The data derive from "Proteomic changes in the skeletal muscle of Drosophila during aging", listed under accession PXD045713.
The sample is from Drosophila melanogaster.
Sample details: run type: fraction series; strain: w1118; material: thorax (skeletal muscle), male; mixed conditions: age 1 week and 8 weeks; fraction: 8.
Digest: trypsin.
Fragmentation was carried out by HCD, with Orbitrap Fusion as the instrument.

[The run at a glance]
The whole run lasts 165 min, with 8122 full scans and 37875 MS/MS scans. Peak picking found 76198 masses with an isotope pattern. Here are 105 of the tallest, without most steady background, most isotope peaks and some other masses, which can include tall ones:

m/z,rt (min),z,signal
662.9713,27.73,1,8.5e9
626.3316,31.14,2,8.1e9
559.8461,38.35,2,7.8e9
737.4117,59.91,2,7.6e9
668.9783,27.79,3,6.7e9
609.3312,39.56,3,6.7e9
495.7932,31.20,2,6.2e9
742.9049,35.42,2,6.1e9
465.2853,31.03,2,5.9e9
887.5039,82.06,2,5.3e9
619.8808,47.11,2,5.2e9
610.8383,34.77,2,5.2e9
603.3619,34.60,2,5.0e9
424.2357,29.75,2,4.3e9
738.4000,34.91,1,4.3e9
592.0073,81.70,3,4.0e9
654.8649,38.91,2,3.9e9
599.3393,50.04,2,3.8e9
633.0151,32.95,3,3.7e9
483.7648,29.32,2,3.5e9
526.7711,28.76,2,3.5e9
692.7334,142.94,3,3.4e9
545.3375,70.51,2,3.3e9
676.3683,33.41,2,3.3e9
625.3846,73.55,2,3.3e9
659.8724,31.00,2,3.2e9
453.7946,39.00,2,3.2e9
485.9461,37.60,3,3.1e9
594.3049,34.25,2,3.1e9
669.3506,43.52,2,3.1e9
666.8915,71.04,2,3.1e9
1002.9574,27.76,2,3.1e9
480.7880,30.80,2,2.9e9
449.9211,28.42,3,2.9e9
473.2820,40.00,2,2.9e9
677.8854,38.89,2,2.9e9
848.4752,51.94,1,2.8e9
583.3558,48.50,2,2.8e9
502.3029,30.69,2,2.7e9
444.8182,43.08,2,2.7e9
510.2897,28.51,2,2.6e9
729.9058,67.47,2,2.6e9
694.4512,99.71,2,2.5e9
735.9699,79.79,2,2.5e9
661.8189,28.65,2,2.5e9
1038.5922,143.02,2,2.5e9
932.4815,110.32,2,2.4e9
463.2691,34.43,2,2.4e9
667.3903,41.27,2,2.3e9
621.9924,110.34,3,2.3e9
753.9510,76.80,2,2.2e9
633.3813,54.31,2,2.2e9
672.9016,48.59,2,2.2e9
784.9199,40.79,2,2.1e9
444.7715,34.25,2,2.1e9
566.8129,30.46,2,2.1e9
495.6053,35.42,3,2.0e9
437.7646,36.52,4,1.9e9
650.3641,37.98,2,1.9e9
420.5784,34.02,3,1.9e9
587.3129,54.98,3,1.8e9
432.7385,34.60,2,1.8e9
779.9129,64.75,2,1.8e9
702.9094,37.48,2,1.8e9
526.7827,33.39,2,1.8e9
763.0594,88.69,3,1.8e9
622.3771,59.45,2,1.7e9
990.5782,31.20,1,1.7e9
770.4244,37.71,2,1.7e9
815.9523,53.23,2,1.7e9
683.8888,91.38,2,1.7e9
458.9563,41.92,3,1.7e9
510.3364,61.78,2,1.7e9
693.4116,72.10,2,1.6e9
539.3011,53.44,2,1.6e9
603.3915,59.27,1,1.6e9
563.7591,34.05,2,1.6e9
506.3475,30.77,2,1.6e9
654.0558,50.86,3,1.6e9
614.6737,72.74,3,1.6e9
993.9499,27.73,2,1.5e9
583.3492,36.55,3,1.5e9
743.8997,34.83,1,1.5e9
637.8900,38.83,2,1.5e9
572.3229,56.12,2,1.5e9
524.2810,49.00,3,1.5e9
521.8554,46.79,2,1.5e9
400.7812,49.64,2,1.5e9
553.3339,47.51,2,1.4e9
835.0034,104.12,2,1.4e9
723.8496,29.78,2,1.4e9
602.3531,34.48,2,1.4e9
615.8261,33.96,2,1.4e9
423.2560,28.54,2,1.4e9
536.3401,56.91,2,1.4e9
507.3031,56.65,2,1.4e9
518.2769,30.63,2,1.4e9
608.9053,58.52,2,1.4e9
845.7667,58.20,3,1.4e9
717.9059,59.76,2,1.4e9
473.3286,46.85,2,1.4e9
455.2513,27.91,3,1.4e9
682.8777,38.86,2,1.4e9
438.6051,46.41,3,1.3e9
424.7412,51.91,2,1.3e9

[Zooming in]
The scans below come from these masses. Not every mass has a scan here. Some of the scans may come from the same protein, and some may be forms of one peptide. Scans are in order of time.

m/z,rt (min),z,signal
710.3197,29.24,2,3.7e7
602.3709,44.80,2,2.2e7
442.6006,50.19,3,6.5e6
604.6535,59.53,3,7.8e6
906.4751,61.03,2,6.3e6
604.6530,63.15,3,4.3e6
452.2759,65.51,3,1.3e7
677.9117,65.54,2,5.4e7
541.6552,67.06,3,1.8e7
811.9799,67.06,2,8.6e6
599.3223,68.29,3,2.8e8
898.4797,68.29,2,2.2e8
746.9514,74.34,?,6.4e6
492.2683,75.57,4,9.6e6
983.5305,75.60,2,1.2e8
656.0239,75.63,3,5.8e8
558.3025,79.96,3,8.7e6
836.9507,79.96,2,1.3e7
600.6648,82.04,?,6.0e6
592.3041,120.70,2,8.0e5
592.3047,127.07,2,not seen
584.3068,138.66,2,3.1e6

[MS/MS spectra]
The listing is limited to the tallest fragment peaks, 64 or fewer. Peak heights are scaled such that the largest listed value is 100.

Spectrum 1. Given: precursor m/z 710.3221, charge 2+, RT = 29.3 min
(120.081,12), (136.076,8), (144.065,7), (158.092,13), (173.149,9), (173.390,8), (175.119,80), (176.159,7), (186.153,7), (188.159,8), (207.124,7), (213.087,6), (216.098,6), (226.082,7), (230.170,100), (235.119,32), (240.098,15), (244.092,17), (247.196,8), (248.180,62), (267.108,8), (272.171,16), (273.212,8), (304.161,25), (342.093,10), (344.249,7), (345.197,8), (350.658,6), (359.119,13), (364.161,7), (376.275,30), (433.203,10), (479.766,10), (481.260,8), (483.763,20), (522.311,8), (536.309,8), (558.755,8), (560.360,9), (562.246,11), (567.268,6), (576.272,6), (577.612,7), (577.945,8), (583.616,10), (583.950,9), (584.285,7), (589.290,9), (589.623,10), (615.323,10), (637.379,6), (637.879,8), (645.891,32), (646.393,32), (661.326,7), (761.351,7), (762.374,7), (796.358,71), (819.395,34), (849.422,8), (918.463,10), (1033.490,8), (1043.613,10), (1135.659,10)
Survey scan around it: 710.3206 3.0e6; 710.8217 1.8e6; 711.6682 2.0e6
Annotated peaks:
m/z 144.07: b1
m/z 158.09: y1-NH3
m/z 175.12: y1
m/z 240.10: b2-H2O
m/z 661.33: y6
m/z 762.37: y7
m/z 819.40: y8
m/z 918.46: y9
m/z 1033.49: y10
Possible sequences:
1) (+42.01)-TNEDVGTNSVADR (very strong)

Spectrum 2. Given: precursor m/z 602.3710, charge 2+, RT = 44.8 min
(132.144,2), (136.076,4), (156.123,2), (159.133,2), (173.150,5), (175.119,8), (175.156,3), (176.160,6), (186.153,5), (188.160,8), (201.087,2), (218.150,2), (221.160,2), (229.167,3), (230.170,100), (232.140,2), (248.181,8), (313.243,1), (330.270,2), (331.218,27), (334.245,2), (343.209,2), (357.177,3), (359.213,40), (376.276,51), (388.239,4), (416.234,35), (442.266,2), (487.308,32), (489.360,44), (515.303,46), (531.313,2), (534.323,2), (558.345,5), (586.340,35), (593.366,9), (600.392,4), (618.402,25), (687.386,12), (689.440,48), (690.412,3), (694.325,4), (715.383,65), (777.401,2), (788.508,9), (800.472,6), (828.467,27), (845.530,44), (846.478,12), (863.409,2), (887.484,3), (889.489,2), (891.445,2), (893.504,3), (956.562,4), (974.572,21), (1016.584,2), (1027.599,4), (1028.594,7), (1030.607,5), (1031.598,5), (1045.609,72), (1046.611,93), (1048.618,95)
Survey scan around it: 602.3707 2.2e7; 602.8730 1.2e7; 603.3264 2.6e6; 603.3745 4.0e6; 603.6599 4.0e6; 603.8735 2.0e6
Annotated peaks:
m/z 201.09: int(AE)
m/z 230.17: cleaved tag
m/z 331.22: a1
m/z 357.18: int(GVAE)
m/z 359.21: b1
m/z 376.28: y1
m/z 388.24: a2
m/z 416.23: b2
m/z 487.31: a3
m/z 489.36: y2
m/z 515.30: b3
m/z 558.35: a4
m/z 586.34: b4
m/z 593.37: precursor-H2O 2+
m/z 600.39: y3-H2O
m/z 618.40: y3
m/z 687.39: a5
m/z 689.44: y4
m/z 715.38: b5
m/z 788.51: y5
m/z 800.47: a6
m/z 828.47: b6
m/z 845.53: y6
Possible sequences:
1) (+229.16)-EGVAELK(+229.16) (very strong)

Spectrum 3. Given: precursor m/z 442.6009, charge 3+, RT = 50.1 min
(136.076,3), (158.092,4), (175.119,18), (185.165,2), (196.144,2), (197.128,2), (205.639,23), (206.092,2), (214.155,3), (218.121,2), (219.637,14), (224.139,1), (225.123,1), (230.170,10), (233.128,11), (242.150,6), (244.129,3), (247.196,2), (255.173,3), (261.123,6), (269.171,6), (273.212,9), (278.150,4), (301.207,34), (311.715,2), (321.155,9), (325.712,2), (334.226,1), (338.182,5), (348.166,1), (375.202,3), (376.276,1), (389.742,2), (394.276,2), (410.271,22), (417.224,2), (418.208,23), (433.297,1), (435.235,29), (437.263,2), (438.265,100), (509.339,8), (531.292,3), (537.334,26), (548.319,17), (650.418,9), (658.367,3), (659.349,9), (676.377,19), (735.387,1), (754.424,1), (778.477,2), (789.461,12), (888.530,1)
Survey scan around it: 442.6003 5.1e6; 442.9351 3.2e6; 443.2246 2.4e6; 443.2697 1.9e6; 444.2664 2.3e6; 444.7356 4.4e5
Annotated peaks:
m/z 136.08: Y immonium
m/z 158.09: y1-NH3
m/z 175.12: y1
m/z 214.16: int(LQ-CO)
m/z 218.12: y3 2+
m/z 219.64: b2 2+
m/z 230.17: cleaved tag
m/z 233.13: int(PY-CO)
m/z 242.15: int(LQ)
m/z 261.12: int(PY)
m/z 269.17: b3 2+
m/z 273.21: a1
m/z 301.21: b1
m/z 321.16: y2-NH3
m/z 325.71: b4 2+
m/z 338.18: y2
m/z 389.74: b5 2+
m/z 410.27: a2
m/z 417.22: y3-H2O
m/z 418.21: y3-NH3
m/z 435.24: y3
m/z 438.27: b2
m/z 509.34: a3
m/z 531.29: y4-NH3
m/z 537.33: b3
m/z 548.32: y4
m/z 650.42: b4
m/z 659.35: y5-NH3
m/z 676.38: y5
m/z 778.48: b5
m/z 789.46: y6
m/z 888.53: y7
Possible sequences:
1) (+229.16)-AHVLQLPYR (very strong)

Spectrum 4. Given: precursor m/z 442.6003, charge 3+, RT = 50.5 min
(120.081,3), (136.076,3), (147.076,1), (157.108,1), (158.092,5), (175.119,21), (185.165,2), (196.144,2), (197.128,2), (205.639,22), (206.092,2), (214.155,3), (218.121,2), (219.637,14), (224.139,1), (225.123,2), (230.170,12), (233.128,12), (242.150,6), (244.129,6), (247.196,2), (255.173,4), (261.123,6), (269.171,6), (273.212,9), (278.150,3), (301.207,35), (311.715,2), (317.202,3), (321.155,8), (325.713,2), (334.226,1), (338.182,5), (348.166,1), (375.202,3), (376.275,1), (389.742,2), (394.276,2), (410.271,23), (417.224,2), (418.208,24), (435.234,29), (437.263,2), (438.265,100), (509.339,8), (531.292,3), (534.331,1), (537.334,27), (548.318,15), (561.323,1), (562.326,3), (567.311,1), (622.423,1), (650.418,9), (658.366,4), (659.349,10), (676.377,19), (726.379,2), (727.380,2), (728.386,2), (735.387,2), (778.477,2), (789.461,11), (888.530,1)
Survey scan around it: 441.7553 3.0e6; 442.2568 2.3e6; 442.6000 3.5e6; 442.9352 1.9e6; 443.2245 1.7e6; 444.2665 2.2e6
Same precursor as scan 3 and at about the same time. The peaks in common include that scan's y1, y2, y3, y3 2+, y4, y5, y6 and y7.
Annotated peaks:
m/z 136.08: Y immonium
m/z 157.11: y1-H2O
m/z 158.09: y1-NH3
m/z 175.12: y1
m/z 214.16: int(LQ-CO)
m/z 218.12: y3 2+
m/z 219.64: b2 2+
m/z 230.17: cleaved tag
m/z 233.13: int(PY-CO)
m/z 242.15: int(LQ)
m/z 261.12: int(PY)
m/z 269.17: b3 2+
m/z 273.21: a1
m/z 301.21: b1
m/z 321.16: y2-NH3
m/z 325.71: b4 2+
m/z 338.18: y2
m/z 389.74: b5 2+
m/z 410.27: a2
m/z 417.22: y3-H2O
m/z 418.21: y3-NH3
m/z 435.23: y3
m/z 438.27: b2
m/z 509.34: a3
m/z 531.29: y4-NH3
m/z 537.33: b3
m/z 548.32: y4
m/z 622.42: a4
m/z 650.42: b4
m/z 659.35: y5-NH3
m/z 676.38: y5
m/z 778.48: b5
m/z 789.46: y6
m/z 888.53: y7
Possible sequences:
1) (+229.16)-AHVLQLPYR (very strong)

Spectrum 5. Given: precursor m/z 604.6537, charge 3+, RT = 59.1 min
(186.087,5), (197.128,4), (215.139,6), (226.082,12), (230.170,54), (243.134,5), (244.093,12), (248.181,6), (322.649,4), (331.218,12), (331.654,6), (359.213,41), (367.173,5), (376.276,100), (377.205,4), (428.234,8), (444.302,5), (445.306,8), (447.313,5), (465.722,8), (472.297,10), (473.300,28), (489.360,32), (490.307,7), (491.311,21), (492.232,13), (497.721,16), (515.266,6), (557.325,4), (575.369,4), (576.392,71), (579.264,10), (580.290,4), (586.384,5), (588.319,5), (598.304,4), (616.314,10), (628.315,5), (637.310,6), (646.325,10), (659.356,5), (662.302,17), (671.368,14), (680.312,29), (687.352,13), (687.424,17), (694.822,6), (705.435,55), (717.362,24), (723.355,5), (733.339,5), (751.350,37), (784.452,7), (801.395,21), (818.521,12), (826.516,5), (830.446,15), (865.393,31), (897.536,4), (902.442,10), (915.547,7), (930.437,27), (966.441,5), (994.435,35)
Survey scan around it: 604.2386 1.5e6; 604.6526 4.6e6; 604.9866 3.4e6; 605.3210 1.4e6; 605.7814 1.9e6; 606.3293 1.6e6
Annotated peaks:
m/z 186.09: int(AN)
m/z 215.14: int(EL-CO)
m/z 226.08: int(NE-H2O)
m/z 230.17: cleaved tag
m/z 243.13: int(EL)
m/z 244.09: int(NE)
m/z 376.28: y1
m/z 377.21: b1
m/z 428.23: b2-CH4SO
m/z 489.36: y2
m/z 492.23: b2
m/z 515.27: b3-CH4SO
m/z 576.39: y3
m/z 579.26: b3
m/z 616.31: b4-CH4SO
m/z 662.30: b4-H2O
m/z 680.31: b4
m/z 687.35: b5-CH4SO
m/z 687.42: y4-H2O
m/z 705.44: y4
m/z 723.36: a5
m/z 733.34: b5-H2O
m/z 751.35: b5
m/z 801.40: b6-CH4SO
m/z 818.52: y5
m/z 865.39: b6
m/z 930.44: b7-CH4SO
m/z 966.44: a7
m/z 994.44: b7
Possible sequences:
1) (+229.16)-M(+15.99)DSTANELESIK(+229.16) (very strong)

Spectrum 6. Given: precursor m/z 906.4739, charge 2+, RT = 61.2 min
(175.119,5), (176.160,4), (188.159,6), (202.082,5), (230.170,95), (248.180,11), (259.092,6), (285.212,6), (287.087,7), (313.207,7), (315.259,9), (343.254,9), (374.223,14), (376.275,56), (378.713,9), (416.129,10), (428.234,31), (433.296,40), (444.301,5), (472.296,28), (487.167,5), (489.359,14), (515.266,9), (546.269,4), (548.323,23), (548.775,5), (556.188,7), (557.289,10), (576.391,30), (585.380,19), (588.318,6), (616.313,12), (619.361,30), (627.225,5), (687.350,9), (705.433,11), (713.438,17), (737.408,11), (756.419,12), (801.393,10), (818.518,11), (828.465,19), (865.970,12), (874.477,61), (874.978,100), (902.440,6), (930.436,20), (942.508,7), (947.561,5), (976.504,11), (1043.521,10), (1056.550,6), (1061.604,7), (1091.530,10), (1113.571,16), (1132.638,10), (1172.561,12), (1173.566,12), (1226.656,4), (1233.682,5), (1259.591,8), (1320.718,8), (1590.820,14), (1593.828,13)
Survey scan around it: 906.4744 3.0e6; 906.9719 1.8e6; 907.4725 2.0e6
The same neutral mass as scan 5, at another charge, but 2 min later. Shared peaks include that scan's y1, y2, y3, y4 and y5.
Annotated peaks:
m/z 230.17: cleaved tag
m/z 376.28: y1
m/z 428.23: b2-CH4SO
m/z 489.36: y2
m/z 515.27: b3-CH4SO
m/z 576.39: y3
m/z 616.31: b4-CH4SO
m/z 687.35: b5-CH4SO
m/z 705.43: y4
m/z 801.39: b6-CH4SO
m/z 818.52: y5
m/z 874.48: precursor-CH4SO 2+
m/z 874.98: precursor-CH4SO 2+ isotope
m/z 930.44: b7-CH4SO
m/z 947.56: y6
m/z 1043.52: b8-CH4SO
m/z 1061.60: y7
m/z 1132.64: y8
m/z 1172.56: b9-CH4SO
m/z 1173.57: b9-CH4SO isotope
m/z 1233.68: y9
m/z 1259.59: b10-CH4SO
m/z 1320.72: y10
Possible sequences:
1) (+229.16)-M(+15.99)DSTANELESIK(+229.16) (very strong)

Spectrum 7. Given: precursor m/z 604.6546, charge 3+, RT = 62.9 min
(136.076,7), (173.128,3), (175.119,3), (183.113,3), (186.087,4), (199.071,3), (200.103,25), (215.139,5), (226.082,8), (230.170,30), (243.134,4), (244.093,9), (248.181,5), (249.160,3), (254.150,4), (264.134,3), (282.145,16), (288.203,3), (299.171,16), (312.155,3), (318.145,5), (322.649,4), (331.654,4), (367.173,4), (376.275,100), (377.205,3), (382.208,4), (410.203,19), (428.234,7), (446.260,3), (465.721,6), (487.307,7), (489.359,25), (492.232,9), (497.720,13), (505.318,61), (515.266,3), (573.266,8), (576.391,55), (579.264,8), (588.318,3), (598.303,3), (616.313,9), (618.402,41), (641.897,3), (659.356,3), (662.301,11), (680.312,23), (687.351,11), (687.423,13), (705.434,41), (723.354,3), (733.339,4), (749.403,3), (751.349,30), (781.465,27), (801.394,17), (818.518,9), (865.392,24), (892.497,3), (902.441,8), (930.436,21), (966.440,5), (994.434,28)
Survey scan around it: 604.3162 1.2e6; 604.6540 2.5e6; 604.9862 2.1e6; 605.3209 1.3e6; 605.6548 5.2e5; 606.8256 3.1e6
Same precursor as scan 5, but 4 min later. The peaks in common include that scan's b5, b6, b7, y1, y2, y3, y4 and y5.
Annotated peaks:
m/z 186.09: int(AN)
m/z 215.14: int(EL-CO)
m/z 226.08: int(NE-H2O)
m/z 230.17: cleaved tag
m/z 243.13: int(EL)
m/z 244.09: int(NE)
m/z 376.28: y1
m/z 377.21: b1
m/z 428.23: b2-CH4SO
m/z 489.36: y2
m/z 492.23: b2
m/z 515.27: b3-CH4SO
m/z 576.39: y3
m/z 579.26: b3
m/z 616.31: b4-CH4SO
m/z 662.30: b4-H2O
m/z 680.31: b4
m/z 687.35: b5-CH4SO
m/z 687.42: y4-H2O
m/z 705.43: y4
m/z 723.35: a5
m/z 733.34: b5-H2O
m/z 751.35: b5
m/z 801.39: b6-CH4SO
m/z 818.52: y5
m/z 865.39: b6
m/z 930.44: b7-CH4SO
m/z 966.44: a7
m/z 994.43: b7
Possible sequences:
1) (+229.16)-M(+15.99)DSTANELESIK(+229.16) (very strong)

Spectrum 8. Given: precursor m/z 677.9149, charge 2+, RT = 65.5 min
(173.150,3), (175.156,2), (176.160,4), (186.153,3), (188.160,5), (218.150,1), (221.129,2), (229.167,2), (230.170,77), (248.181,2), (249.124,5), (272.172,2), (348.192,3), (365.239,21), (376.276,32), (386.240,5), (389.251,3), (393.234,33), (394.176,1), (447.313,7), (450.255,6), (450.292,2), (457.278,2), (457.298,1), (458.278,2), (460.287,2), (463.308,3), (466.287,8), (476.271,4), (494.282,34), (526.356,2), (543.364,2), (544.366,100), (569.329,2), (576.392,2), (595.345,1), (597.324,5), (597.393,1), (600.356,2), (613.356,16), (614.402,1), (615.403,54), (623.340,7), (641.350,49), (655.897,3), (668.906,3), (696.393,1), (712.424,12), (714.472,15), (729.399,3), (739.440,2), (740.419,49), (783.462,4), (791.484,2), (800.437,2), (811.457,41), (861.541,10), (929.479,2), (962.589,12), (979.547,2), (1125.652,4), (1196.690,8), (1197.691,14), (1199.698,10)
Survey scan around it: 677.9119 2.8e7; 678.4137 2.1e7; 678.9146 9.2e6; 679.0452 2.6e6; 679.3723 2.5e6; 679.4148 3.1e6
Annotated peaks:
m/z 221.13: int(TF-CO)
m/z 230.17: cleaved tag
m/z 249.12: int(TF)
m/z 348.19: int(TFV)
m/z 365.24: a1
m/z 376.28: y1
m/z 393.23: b1
m/z 447.31: y2
m/z 466.29: a2
m/z 476.27: b2-H2O
m/z 494.28: b2
m/z 526.36: y3-H2O
m/z 544.37: y3
m/z 597.39: y4-H2O
m/z 613.36: a3
m/z 615.40: y4
m/z 623.34: b3-H2O
m/z 641.35: b3
m/z 668.91: precursor-H2O 2+
m/z 712.42: a4
m/z 714.47: y5
m/z 740.42: b4
m/z 783.46: a5
m/z 811.46: b5
m/z 861.54: y6
m/z 962.59: y7
m/z 979.55: b7
Possible sequences:
1) (+229.16)-YTFVAPAK(+229.16) (strong)
Probable co-eluting peptide: (+229.16)-QLEEAESQVSQLSK(+229.16)/3 at m/z 678.71, with y2 463.31, y3 576.39, b3 600.36, b4 729.40, y5 791.48, b5 800.44, b6 929.48

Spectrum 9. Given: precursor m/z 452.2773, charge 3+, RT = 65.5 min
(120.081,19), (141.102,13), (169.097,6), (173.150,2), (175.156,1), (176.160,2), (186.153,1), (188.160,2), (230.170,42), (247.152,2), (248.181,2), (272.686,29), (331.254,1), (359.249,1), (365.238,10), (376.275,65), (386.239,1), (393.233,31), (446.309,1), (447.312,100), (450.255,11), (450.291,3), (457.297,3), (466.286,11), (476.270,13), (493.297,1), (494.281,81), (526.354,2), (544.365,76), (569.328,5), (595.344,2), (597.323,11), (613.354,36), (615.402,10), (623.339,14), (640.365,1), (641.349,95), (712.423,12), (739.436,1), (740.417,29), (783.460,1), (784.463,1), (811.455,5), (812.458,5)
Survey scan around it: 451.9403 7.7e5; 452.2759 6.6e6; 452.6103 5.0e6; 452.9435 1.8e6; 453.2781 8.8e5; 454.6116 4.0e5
Same neutral mass as scan 8, in a different charge state and at about the same time. Shared peaks include that scan's b2, b3, b4, b5, y1, y2, y3 and y4.
Annotated peaks:
m/z 120.08: F immonium
m/z 141.10: int(AP-CO)
m/z 169.10: int(AP)
m/z 230.17: cleaved tag
m/z 272.69: y3 2+
m/z 359.25: y1-NH3
m/z 365.24: a1
m/z 376.28: y1
m/z 393.23: b1
m/z 447.31: y2
m/z 466.29: a2
m/z 476.27: b2-H2O
m/z 494.28: b2
m/z 526.35: y3-H2O
m/z 544.37: y3
m/z 613.35: a3
m/z 615.40: y4
m/z 623.34: b3-H2O
m/z 641.35: b3
m/z 712.42: a4
m/z 740.42: b4
m/z 783.46: a5
m/z 811.46: b5
Possible sequences:
1) (+229.16)-YTFVAPAK(+229.16) (very strong)

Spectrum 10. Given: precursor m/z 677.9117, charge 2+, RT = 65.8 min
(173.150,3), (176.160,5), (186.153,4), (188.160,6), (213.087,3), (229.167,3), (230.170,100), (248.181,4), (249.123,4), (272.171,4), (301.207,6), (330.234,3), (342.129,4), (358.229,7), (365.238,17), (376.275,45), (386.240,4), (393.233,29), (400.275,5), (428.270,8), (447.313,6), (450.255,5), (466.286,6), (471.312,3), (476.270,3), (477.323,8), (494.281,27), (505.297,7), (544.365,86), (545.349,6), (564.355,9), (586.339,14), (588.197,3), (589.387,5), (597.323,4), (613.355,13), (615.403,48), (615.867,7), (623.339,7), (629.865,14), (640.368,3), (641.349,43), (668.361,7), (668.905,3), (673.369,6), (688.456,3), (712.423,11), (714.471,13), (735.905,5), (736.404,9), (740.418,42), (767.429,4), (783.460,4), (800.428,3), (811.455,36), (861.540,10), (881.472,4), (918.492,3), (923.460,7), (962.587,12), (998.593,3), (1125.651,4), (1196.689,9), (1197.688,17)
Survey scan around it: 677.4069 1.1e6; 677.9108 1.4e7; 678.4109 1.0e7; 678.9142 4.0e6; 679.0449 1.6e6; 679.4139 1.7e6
The same neutral mass as scan 9, in a different charge state and at about the same time. Shared peaks include scan 9's b2, b3, b4, b5, y1, y2, y3 and y4.
Annotated peaks:
m/z 230.17: cleaved tag
m/z 249.12: int(TF)
m/z 365.24: a1
m/z 376.28: y1
m/z 393.23: b1
m/z 447.31: y2
m/z 466.29: a2
m/z 476.27: b2-H2O
m/z 494.28: b2
m/z 544.37: y3
m/z 613.36: a3
m/z 615.40: y4
m/z 623.34: b3-H2O
m/z 641.35: b3
m/z 668.91: precursor-H2O 2+
m/z 712.42: a4
m/z 714.47: y5
m/z 740.42: b4
m/z 783.46: a5
m/z 811.46: b5
m/z 861.54: y6
m/z 962.59: y7
Possible sequences:
1) (+229.16)-YTFVAPAK(+229.16) (very strong)

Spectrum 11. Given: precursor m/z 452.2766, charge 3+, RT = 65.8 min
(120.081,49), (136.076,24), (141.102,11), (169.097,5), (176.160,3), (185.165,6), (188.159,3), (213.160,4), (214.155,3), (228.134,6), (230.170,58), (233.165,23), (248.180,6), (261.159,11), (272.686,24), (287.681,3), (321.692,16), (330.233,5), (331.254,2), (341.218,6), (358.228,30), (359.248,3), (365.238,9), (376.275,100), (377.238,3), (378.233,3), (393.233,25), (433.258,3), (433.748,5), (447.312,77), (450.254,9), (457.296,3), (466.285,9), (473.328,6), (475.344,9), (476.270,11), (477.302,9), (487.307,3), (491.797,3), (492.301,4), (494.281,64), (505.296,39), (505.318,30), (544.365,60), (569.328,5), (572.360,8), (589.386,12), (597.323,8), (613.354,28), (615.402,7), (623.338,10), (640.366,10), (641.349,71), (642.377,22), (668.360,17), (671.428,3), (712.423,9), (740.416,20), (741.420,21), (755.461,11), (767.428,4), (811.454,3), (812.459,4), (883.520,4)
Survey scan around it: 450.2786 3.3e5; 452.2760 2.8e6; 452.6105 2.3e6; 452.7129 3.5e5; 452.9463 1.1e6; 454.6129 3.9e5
Same neutral mass as scan 10, in a different charge state and at about the same time. The peaks in common include scan 10's b2, b3, b4, b5, y1, y2, y3 and y4.
Annotated peaks:
m/z 120.08: F immonium
m/z 136.08: Y immonium
m/z 141.10: int(AP-CO)
m/z 169.10: int(AP)
m/z 230.17: cleaved tag
m/z 272.69: y3 2+
m/z 359.25: y1-NH3
m/z 365.24: a1
m/z 376.28: y1
m/z 393.23: b1
m/z 447.31: y2
m/z 466.29: a2
m/z 476.27: b2-H2O
m/z 494.28: b2
m/z 544.37: y3
m/z 613.35: a3
m/z 615.40: y4
m/z 623.34: b3-H2O
m/z 641.35: b3
m/z 712.42: a4
m/z 740.42: b4
m/z 811.45: b5
Possible sequences:
1) (+229.16)-YTFVAPAK(+229.16) (very strong)

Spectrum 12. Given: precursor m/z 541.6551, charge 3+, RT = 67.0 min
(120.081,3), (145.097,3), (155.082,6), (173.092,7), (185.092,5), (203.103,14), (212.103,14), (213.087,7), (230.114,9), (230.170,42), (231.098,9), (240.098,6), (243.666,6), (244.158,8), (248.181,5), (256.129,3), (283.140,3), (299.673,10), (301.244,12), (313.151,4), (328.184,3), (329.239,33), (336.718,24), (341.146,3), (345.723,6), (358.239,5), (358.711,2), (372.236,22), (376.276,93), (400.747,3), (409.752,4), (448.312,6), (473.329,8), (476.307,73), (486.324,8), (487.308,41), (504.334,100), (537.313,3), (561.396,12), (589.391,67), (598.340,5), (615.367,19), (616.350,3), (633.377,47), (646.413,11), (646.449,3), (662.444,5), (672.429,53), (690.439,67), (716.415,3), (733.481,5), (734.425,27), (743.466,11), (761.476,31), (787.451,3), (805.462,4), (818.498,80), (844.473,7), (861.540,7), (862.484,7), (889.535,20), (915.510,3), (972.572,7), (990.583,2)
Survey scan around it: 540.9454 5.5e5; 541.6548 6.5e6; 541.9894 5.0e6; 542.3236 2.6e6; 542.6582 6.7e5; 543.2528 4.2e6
Annotated peaks:
m/z 120.08: F immonium
m/z 145.10: int(TA-CO)
m/z 155.08: int(TA-H2O)
m/z 173.09: int(TA)
m/z 203.10: int(TE-CO)
m/z 212.10: int(TAG-H2O)
m/z 213.09: int(TE-H2O)
m/z 230.11: int(TAG)
m/z 230.17: cleaved tag
m/z 231.10: int(TE)
m/z 244.16: y2-NH3 2+
m/z 301.24: a1
m/z 329.24: b1
m/z 358.71: y4-H2O 2+
m/z 376.28: y1
m/z 448.31: a2
m/z 476.31: b2
m/z 486.32: y2-H2O
m/z 487.31: y2-NH3
m/z 504.33: y2
m/z 561.40: a3
m/z 589.39: b3
m/z 615.37: y3-H2O
m/z 616.35: y3-NH3
m/z 633.38: y3
m/z 662.44: a4
m/z 672.43: b4-H2O
m/z 690.44: b4
m/z 716.42: y4-H2O
m/z 733.48: a5
m/z 734.43: y4
m/z 743.47: b5-H2O
m/z 761.48: b5
m/z 787.45: y5-H2O
m/z 805.46: y5
m/z 818.50: b6
m/z 844.47: y6-H2O
m/z 861.54: a7
m/z 862.48: y6
m/z 889.54: b7
m/z 915.51: y7-H2O
m/z 972.57: b8-H2O
m/z 990.58: b8
Possible sequences:
1) (+229.16)-VFITAGATEQK(+229.16) (very strong)

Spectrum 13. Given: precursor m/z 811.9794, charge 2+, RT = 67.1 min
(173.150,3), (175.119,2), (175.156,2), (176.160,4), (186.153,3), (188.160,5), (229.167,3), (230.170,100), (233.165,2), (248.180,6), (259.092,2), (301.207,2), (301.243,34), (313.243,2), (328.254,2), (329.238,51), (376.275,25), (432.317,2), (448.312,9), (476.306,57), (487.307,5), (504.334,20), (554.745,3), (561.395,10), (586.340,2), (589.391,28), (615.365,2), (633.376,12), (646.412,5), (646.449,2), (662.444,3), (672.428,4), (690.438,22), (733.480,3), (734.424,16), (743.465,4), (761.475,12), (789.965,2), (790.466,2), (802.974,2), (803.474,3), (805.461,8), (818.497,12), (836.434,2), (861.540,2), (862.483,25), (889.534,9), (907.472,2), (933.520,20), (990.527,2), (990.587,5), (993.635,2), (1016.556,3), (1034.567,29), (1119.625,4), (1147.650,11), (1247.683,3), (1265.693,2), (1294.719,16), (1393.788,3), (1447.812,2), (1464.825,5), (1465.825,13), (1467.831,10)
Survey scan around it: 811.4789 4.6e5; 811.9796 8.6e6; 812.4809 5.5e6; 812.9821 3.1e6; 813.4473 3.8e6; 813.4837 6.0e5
Same neutral mass as scan 12, at another charge and at about the same time. The peaks in common include scan 12's b7, b8, y1, y2, y3, y4, y5 and y6.
Annotated peaks:
m/z 230.17: cleaved tag
m/z 301.24: a1
m/z 329.24: b1
m/z 376.28: y1
m/z 448.31: a2
m/z 476.31: b2
m/z 487.31: y2-NH3
m/z 504.33: y2
m/z 561.40: a3
m/z 589.39: b3
m/z 615.37: y3-H2O
m/z 633.38: y3
m/z 662.44: a4
m/z 672.43: b4-H2O
m/z 690.44: b4
m/z 733.48: a5
m/z 734.42: y4
m/z 743.47: b5-H2O
m/z 761.48: b5
m/z 802.97: precursor-H2O 2+
m/z 803.47: precursor-H2O 2+ isotope
m/z 805.46: y5
m/z 818.50: b6
m/z 861.54: a7
m/z 862.48: y6
m/z 889.53: b7
m/z 933.52: y7
m/z 990.59: b8
m/z 1016.56: y8-H2O
m/z 1034.57: y8
m/z 1119.63: b9
m/z 1147.65: y9
m/z 1247.68: b10
m/z 1294.72: y10
Possible sequences:
1) (+229.16)-VFITAGATEQK(+229.16) (very strong)

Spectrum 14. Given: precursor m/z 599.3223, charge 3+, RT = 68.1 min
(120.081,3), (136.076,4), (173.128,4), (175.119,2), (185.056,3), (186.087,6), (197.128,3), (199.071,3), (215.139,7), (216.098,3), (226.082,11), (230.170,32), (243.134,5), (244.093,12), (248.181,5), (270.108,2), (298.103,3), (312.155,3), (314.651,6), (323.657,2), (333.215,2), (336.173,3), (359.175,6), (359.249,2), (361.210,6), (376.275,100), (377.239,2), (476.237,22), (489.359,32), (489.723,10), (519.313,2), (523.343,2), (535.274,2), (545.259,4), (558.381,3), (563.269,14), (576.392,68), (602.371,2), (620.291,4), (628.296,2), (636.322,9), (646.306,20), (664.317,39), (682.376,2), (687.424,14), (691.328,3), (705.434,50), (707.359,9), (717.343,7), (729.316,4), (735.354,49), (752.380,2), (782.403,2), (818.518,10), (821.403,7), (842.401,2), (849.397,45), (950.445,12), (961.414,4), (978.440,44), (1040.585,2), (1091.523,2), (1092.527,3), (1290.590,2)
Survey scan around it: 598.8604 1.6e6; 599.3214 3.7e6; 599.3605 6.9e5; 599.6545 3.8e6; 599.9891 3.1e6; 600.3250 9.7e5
Compared with scan 6, the neutral mass is about 15.99 Da lighter. Recurring here: scan 6's y1, y2, y3, y4 and y5.
Annotated peaks:
m/z 186.09: int(AN)
m/z 215.14: int(EL-CO)
m/z 216.10: int(NE-CO)
m/z 226.08: int(NE-H2O)
m/z 230.17: cleaved tag
m/z 243.13: int(EL)
m/z 244.09: int(NE)
m/z 333.22: a1
m/z 359.25: y1-NH3
m/z 361.21: b1
m/z 376.28: y1
m/z 476.24: b2
m/z 489.36: y2
m/z 535.27: a3
m/z 545.26: b3-H2O
m/z 558.38: y3-H2O
m/z 563.27: b3
m/z 576.39: y3
m/z 636.32: a4
m/z 646.31: b4-H2O
m/z 664.32: b4
m/z 687.42: y4-H2O
m/z 705.43: y4
m/z 707.36: a5
m/z 717.34: b5-H2O
m/z 735.35: b5
m/z 818.52: y5
m/z 821.40: a6
m/z 849.40: b6
m/z 950.45: a7
m/z 961.41: b7-NH3
m/z 978.44: b7
m/z 1091.52: b8
m/z 1092.53: b8 isotope
Possible sequences:
1) (+229.16)-MDSTANELESIK(+229.16) (very strong)

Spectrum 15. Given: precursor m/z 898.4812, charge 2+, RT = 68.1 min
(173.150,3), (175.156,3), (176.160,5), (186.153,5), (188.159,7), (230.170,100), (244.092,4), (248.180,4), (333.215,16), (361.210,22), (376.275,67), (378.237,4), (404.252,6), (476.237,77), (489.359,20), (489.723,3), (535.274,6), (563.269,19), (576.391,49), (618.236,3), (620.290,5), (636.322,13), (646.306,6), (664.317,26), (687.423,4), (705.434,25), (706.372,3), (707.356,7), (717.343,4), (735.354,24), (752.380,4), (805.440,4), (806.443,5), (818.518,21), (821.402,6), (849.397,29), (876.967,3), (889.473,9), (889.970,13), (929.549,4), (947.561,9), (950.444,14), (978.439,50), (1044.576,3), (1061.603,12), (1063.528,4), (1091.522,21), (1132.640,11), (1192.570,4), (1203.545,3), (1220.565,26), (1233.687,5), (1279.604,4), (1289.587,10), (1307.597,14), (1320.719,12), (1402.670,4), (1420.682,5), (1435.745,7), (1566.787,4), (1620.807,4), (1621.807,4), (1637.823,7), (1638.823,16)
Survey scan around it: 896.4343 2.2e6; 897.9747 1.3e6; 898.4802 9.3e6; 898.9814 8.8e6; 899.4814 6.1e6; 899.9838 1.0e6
The same neutral mass as scan 14, at another charge and at about the same time. The peaks in common include scan 14's b6, b7, b8, y1, y2, y3, y4 and y5.
Annotated peaks:
m/z 230.17: cleaved tag
m/z 244.09: int(NE)
m/z 333.22: a1
m/z 361.21: b1
m/z 376.28: y1
m/z 476.24: b2
m/z 489.36: y2
m/z 535.27: a3
m/z 563.27: b3
m/z 576.39: y3
m/z 636.32: a4
m/z 646.31: b4-H2O
m/z 664.32: b4
m/z 687.42: y4-H2O
m/z 705.43: y4
m/z 707.36: a5
m/z 717.34: b5-H2O
m/z 735.35: b5
m/z 818.52: y5
m/z 821.40: a6
m/z 849.40: b6
m/z 889.47: precursor-H2O 2+
m/z 889.97: precursor-NH3 2+
m/z 929.55: y6-H2O
m/z 947.56: y6
m/z 950.44: a7
m/z 978.44: b7
m/z 1044.58: y7-NH3
m/z 1061.60: y7
m/z 1063.53: a8
m/z 1091.52: b8
m/z 1132.64: y8
m/z 1192.57: a9
m/z 1203.55: b9-NH3
m/z 1220.57: b9
m/z 1233.69: y9
m/z 1279.60: a10
m/z 1289.59: b10-H2O
m/z 1307.60: b10
m/z 1320.72: y10
m/z 1402.67: b11-H2O
m/z 1420.68: b11
m/z 1435.75: y11
Possible sequences:
1) (+229.16)-MDSTANELESIK(+229.16) (very strong)

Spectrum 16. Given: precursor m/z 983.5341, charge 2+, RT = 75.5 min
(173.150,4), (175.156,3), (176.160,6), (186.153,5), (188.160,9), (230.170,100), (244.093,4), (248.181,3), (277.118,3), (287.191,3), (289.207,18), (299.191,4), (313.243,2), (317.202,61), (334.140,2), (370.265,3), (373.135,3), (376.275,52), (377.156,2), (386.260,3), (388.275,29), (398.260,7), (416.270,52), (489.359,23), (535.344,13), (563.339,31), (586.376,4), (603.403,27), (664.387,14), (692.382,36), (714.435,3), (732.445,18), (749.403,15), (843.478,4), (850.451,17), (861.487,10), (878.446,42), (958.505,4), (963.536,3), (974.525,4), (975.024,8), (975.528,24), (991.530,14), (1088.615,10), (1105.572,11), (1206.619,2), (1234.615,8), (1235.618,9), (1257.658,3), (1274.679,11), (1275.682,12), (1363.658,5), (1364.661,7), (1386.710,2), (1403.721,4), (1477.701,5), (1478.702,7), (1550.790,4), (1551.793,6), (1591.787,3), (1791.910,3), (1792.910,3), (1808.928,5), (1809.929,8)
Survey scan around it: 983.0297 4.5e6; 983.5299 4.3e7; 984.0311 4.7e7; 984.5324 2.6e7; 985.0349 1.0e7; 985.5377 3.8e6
Annotated peaks:
m/z 230.17: cleaved tag
m/z 244.09: int(NE)
m/z 277.12: int(FE)
m/z 289.21: a1
m/z 317.20: b1
m/z 334.14: int(FEG)
m/z 373.14: int(NEE)
m/z 376.28: y1
m/z 388.28: a2
m/z 398.26: b2-H2O
m/z 416.27: b2
m/z 489.36: y2
m/z 535.34: a3
m/z 563.34: b3
m/z 586.38: y3-NH3
m/z 603.40: y3
m/z 664.39: a4
m/z 692.38: b4
m/z 714.44: y4-H2O
m/z 732.45: y4
m/z 749.40: b5
m/z 843.48: y5-H2O
m/z 850.45: a6
m/z 861.49: y5
m/z 878.45: b6
m/z 958.51: y6-NH3
m/z 963.54: a7
m/z 974.53: precursor-H2O 2+
m/z 975.02: precursor-NH3 2+
m/z 975.53: y6
m/z 991.53: b7
m/z 1088.62: y7
m/z 1105.57: b8
m/z 1206.62: a9
m/z 1234.62: b9
m/z 1235.62: b9 isotope
m/z 1257.66: y9-NH3
m/z 1274.68: y9
m/z 1275.68: y9 isotope
m/z 1363.66: b10
m/z 1364.66: b10 isotope
m/z 1403.72: y10
m/z 1477.70: b11
m/z 1478.70: b11 isotope
m/z 1550.79: y11
m/z 1551.79: y11 isotope
Possible sequences:
1) (+229.16)-SVFEGELNEENLK(+229.16) (very strong)

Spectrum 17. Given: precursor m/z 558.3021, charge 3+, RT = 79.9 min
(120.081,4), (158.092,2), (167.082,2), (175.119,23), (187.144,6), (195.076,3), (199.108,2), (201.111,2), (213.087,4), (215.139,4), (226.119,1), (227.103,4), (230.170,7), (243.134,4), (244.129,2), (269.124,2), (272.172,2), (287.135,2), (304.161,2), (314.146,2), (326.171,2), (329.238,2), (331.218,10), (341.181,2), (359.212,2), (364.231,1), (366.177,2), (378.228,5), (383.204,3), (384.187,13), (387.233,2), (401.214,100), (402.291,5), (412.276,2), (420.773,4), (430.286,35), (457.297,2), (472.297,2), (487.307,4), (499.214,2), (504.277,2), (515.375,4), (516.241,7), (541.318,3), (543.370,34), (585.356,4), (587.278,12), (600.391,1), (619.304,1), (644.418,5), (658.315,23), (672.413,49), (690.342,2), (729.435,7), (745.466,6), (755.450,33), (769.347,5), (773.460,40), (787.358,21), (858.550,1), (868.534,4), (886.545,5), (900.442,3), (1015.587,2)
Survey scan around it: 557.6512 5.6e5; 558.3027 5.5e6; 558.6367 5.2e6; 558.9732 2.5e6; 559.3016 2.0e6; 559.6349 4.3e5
Annotated peaks:
m/z 158.09: y1-NH3
m/z 175.12: y1
m/z 187.14: int(TL-CO)
m/z 199.11: int(PE-CO)
m/z 201.11: y3 2+
m/z 213.09: int(DP)
m/z 215.14: int(TL)
m/z 227.10: int(PE)
m/z 230.17: cleaved tag
m/z 243.13: int(IE)
m/z 287.14: y2-NH3
m/z 304.16: y2
m/z 331.22: b1
m/z 383.20: y3-H2O
m/z 384.19: y3-NH3
m/z 401.21: y3
m/z 402.29: a2
m/z 412.28: b2-H2O
m/z 430.29: b2
m/z 499.21: y4-NH3
m/z 515.38: a3
m/z 516.24: y4
m/z 543.37: b3
m/z 587.28: y5
m/z 644.42: a4
m/z 658.32: y6
m/z 672.41: b4
m/z 745.47: a5
m/z 755.45: b5-H2O
m/z 769.35: y7-H2O
m/z 773.46: b5
m/z 787.36: y7
m/z 858.55: a6
m/z 868.53: b6-H2O
m/z 886.55: b6
m/z 900.44: y8
m/z 1015.59: b7
Possible sequences:
1) (+229.16)-TVIETLEAADPER (very strong)

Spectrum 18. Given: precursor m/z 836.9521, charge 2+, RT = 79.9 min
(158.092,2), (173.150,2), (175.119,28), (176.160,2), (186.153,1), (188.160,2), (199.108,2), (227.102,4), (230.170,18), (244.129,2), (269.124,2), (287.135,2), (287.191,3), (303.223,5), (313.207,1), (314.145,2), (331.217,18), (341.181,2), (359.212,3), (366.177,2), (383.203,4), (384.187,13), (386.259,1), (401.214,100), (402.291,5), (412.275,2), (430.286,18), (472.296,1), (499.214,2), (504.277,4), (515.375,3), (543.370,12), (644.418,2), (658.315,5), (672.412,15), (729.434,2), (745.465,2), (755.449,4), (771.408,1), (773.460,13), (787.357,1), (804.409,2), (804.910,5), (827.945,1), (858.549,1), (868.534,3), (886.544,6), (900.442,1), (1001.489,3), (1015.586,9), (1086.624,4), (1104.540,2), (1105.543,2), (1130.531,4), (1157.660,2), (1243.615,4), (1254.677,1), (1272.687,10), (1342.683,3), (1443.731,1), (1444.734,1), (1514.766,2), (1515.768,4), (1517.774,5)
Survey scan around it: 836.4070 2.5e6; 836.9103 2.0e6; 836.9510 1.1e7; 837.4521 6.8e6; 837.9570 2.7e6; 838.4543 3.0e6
The same neutral mass as scan 17, at another charge and at about the same time. Shared peaks include that scan's b5, b6, b7, y1, y3, y6, y7 and y8.
Annotated peaks:
m/z 158.09: y1-NH3
m/z 175.12: y1
m/z 199.11: int(PE-CO)
m/z 227.10: int(PE)
m/z 230.17: cleaved tag
m/z 287.14: y2-NH3
m/z 303.22: a1
m/z 331.22: b1
m/z 383.20: y3-H2O
m/z 384.19: y3-NH3
m/z 401.21: y3
m/z 402.29: a2
m/z 412.28: b2-H2O
m/z 430.29: b2
m/z 499.21: y4-NH3
m/z 515.38: a3
m/z 543.37: b3
m/z 644.42: a4
m/z 658.32: y6
m/z 672.41: b4
m/z 745.47: a5
m/z 755.45: b5-H2O
m/z 773.46: b5
m/z 787.36: y7
m/z 827.95: precursor-H2O 2+
m/z 858.55: a6
m/z 868.53: b6-H2O
m/z 886.54: b6
m/z 900.44: y8
m/z 1001.49: y9
m/z 1015.59: b7
m/z 1086.62: b8
m/z 1130.53: y10
m/z 1157.66: b9
m/z 1243.62: y11
m/z 1254.68: b10-H2O
m/z 1272.69: b10
m/z 1342.68: y12
Possible sequences:
1) (+229.16)-TVIETLEAADPER (very strong)

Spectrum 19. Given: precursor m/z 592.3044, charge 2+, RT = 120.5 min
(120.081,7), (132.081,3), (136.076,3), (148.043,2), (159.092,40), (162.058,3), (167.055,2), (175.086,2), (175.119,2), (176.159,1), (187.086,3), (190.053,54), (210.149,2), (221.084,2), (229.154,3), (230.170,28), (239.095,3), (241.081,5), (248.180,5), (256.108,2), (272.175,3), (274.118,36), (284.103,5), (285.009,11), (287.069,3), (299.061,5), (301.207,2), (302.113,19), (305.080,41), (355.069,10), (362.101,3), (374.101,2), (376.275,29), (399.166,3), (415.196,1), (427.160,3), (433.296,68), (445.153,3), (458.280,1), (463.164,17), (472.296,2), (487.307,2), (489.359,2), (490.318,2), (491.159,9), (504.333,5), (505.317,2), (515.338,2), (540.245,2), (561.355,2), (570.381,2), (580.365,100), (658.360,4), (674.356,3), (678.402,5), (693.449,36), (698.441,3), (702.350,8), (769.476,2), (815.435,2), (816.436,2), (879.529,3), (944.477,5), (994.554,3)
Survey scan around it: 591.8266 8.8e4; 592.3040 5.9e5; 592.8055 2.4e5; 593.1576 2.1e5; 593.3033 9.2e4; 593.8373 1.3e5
Annotated peaks:
m/z 120.08: F immonium
m/z 159.09: W immonium
m/z 162.06: a1
m/z 190.05: b1
m/z 230.17: cleaved tag
m/z 241.08: b2-CH4SO
m/z 274.12: int(DW-CO)
m/z 287.07: b2-H2O
m/z 302.11: int(DW)
m/z 305.08: b2
m/z 376.28: y1
m/z 415.20: int(DWL)
m/z 427.16: b3-CH4SO
m/z 433.30: y2
m/z 463.16: a3
m/z 491.16: b3
m/z 540.25: b4-CH4SO
m/z 580.37: y3
m/z 693.45: y4
m/z 879.53: y5
m/z 994.55: y6
Possible sequences:
1) (+42.01)-M(+15.99)DWLFGK(+229.16) (very strong)

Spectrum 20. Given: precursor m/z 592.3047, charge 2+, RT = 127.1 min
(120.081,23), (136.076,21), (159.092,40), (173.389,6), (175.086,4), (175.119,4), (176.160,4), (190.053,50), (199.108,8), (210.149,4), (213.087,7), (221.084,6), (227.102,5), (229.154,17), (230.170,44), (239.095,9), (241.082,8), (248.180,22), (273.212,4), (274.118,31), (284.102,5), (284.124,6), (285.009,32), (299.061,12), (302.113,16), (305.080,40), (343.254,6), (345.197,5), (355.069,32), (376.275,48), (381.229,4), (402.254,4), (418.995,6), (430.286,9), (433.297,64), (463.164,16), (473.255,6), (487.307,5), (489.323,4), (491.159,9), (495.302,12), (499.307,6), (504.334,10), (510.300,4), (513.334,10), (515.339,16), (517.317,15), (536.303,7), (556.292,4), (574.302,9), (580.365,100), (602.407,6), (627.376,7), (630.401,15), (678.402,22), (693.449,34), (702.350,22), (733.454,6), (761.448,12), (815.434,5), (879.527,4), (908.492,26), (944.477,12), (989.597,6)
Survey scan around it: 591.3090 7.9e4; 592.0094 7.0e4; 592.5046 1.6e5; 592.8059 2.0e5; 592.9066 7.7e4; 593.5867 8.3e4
The same precursor as scan 19, but 7 min later. Recurring here: that scan's b1, b2, b3, y1, y2, y3, y4 and y5.
Annotated peaks:
m/z 120.08: F immonium
m/z 159.09: W immonium
m/z 190.05: b1
m/z 230.17: cleaved tag
m/z 241.08: b2-CH4SO
m/z 274.12: int(DW-CO)
m/z 302.11: int(DW)
m/z 305.08: b2
m/z 376.28: y1
m/z 433.30: y2
m/z 463.16: a3
m/z 491.16: b3
m/z 580.37: y3
m/z 693.45: y4
m/z 879.53: y5
Possible sequences:
1) (+42.01)-M(+15.99)DWLFGK(+229.16) (very strong)

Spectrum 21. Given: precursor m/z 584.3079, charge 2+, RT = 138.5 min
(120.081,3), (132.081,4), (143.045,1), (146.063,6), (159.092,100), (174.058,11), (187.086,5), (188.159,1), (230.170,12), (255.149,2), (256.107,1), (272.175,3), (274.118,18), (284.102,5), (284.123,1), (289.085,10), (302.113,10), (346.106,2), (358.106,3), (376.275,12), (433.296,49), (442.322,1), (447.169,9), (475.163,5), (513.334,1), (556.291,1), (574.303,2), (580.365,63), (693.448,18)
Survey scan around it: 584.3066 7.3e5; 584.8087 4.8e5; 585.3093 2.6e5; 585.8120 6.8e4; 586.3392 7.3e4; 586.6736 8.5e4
Relative to scan 19, the neutral mass is about 15.99 Da lighter. The peaks in common include scan 19's y1, y2, y3 and y4. Shifted by that mass: scan 19's b1 to 174.06, b2 to 289.09, b3 to 475.16.
Annotated peaks:
m/z 120.08: F immonium
m/z 146.06: a1
m/z 159.09: W immonium
m/z 174.06: b1
m/z 230.17: cleaved tag
m/z 274.12: int(DW-CO)
m/z 289.09: b2
m/z 302.11: int(DW)
m/z 376.28: y1
m/z 433.30: y2
m/z 447.17: a3
m/z 475.16: b3
m/z 580.37: y3
m/z 693.45: y4
Possible sequences:
1) (+42.01)-MDWLFGK(+229.16) (very strong)

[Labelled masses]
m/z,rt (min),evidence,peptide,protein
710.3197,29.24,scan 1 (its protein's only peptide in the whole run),(+42.01)-TNEDVGTNSVADR,DENR (rests on one peptide)
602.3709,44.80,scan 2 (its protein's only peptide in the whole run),(+229.16)-EGVAELK(+229.16),Gclm (rests on one peptide)
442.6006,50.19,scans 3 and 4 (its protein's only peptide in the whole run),(+229.16)-AHVLQLPYR,Spn88Ea (rests on one peptide)
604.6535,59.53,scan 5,(+229.16)-M(+15.99)DSTANELESIK(+229.16),Pdi
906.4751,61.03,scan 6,(+229.16)-M(+15.99)DSTANELESIK(+229.16),Pdi
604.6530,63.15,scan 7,(+229.16)-M(+15.99)DSTANELESIK(+229.16),Pdi
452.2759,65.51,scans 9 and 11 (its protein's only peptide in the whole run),(+229.16)-YTFVAPAK(+229.16),CHOp24 (rests on one peptide)
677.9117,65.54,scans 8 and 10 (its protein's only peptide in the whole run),(+229.16)-YTFVAPAK(+229.16),CHOp24 (rests on one peptide)
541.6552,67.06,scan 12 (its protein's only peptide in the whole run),(+229.16)-VFITAGATEQK(+229.16),DCTN4-p62 (rests on one peptide)
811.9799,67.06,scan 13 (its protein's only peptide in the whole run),(+229.16)-VFITAGATEQK(+229.16),DCTN4-p62 (rests on one peptide)
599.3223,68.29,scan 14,(+229.16)-MDSTANELESIK(+229.16),Pdi
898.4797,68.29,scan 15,(+229.16)-MDSTANELESIK(+229.16),Pdi
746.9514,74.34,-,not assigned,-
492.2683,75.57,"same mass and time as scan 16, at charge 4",(+229.16)-SVFEGELNEENLK(+229.16),Pdi
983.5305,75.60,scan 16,(+229.16)-SVFEGELNEENLK(+229.16),Pdi
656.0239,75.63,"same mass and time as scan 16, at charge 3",(+229.16)-SVFEGELNEENLK(+229.16),Pdi
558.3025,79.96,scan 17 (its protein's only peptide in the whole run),(+229.16)-TVIETLEAADPER,Pfdn2 (rests on one peptide)
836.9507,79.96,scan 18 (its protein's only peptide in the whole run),(+229.16)-TVIETLEAADPER,Pfdn2 (rests on one peptide)
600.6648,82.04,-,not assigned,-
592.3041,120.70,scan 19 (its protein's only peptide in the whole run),(+42.01)-M(+15.99)DWLFGK(+229.16),Vps2 (rests on one peptide)
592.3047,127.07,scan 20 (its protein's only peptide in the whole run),(+42.01)-M(+15.99)DWLFGK(+229.16),Vps2 (rests on one peptide)
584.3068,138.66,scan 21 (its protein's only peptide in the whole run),(+42.01)-MDWLFGK(+229.16),Vps2 (rests on one peptide)

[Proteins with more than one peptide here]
- Scans 5, 6, 7, 14, 15 and 16: 2 peptides of Protein disulfide-isomerase (Pdi, P54399). These scans cover residues 214-226 and 425-436 of its 496 residues.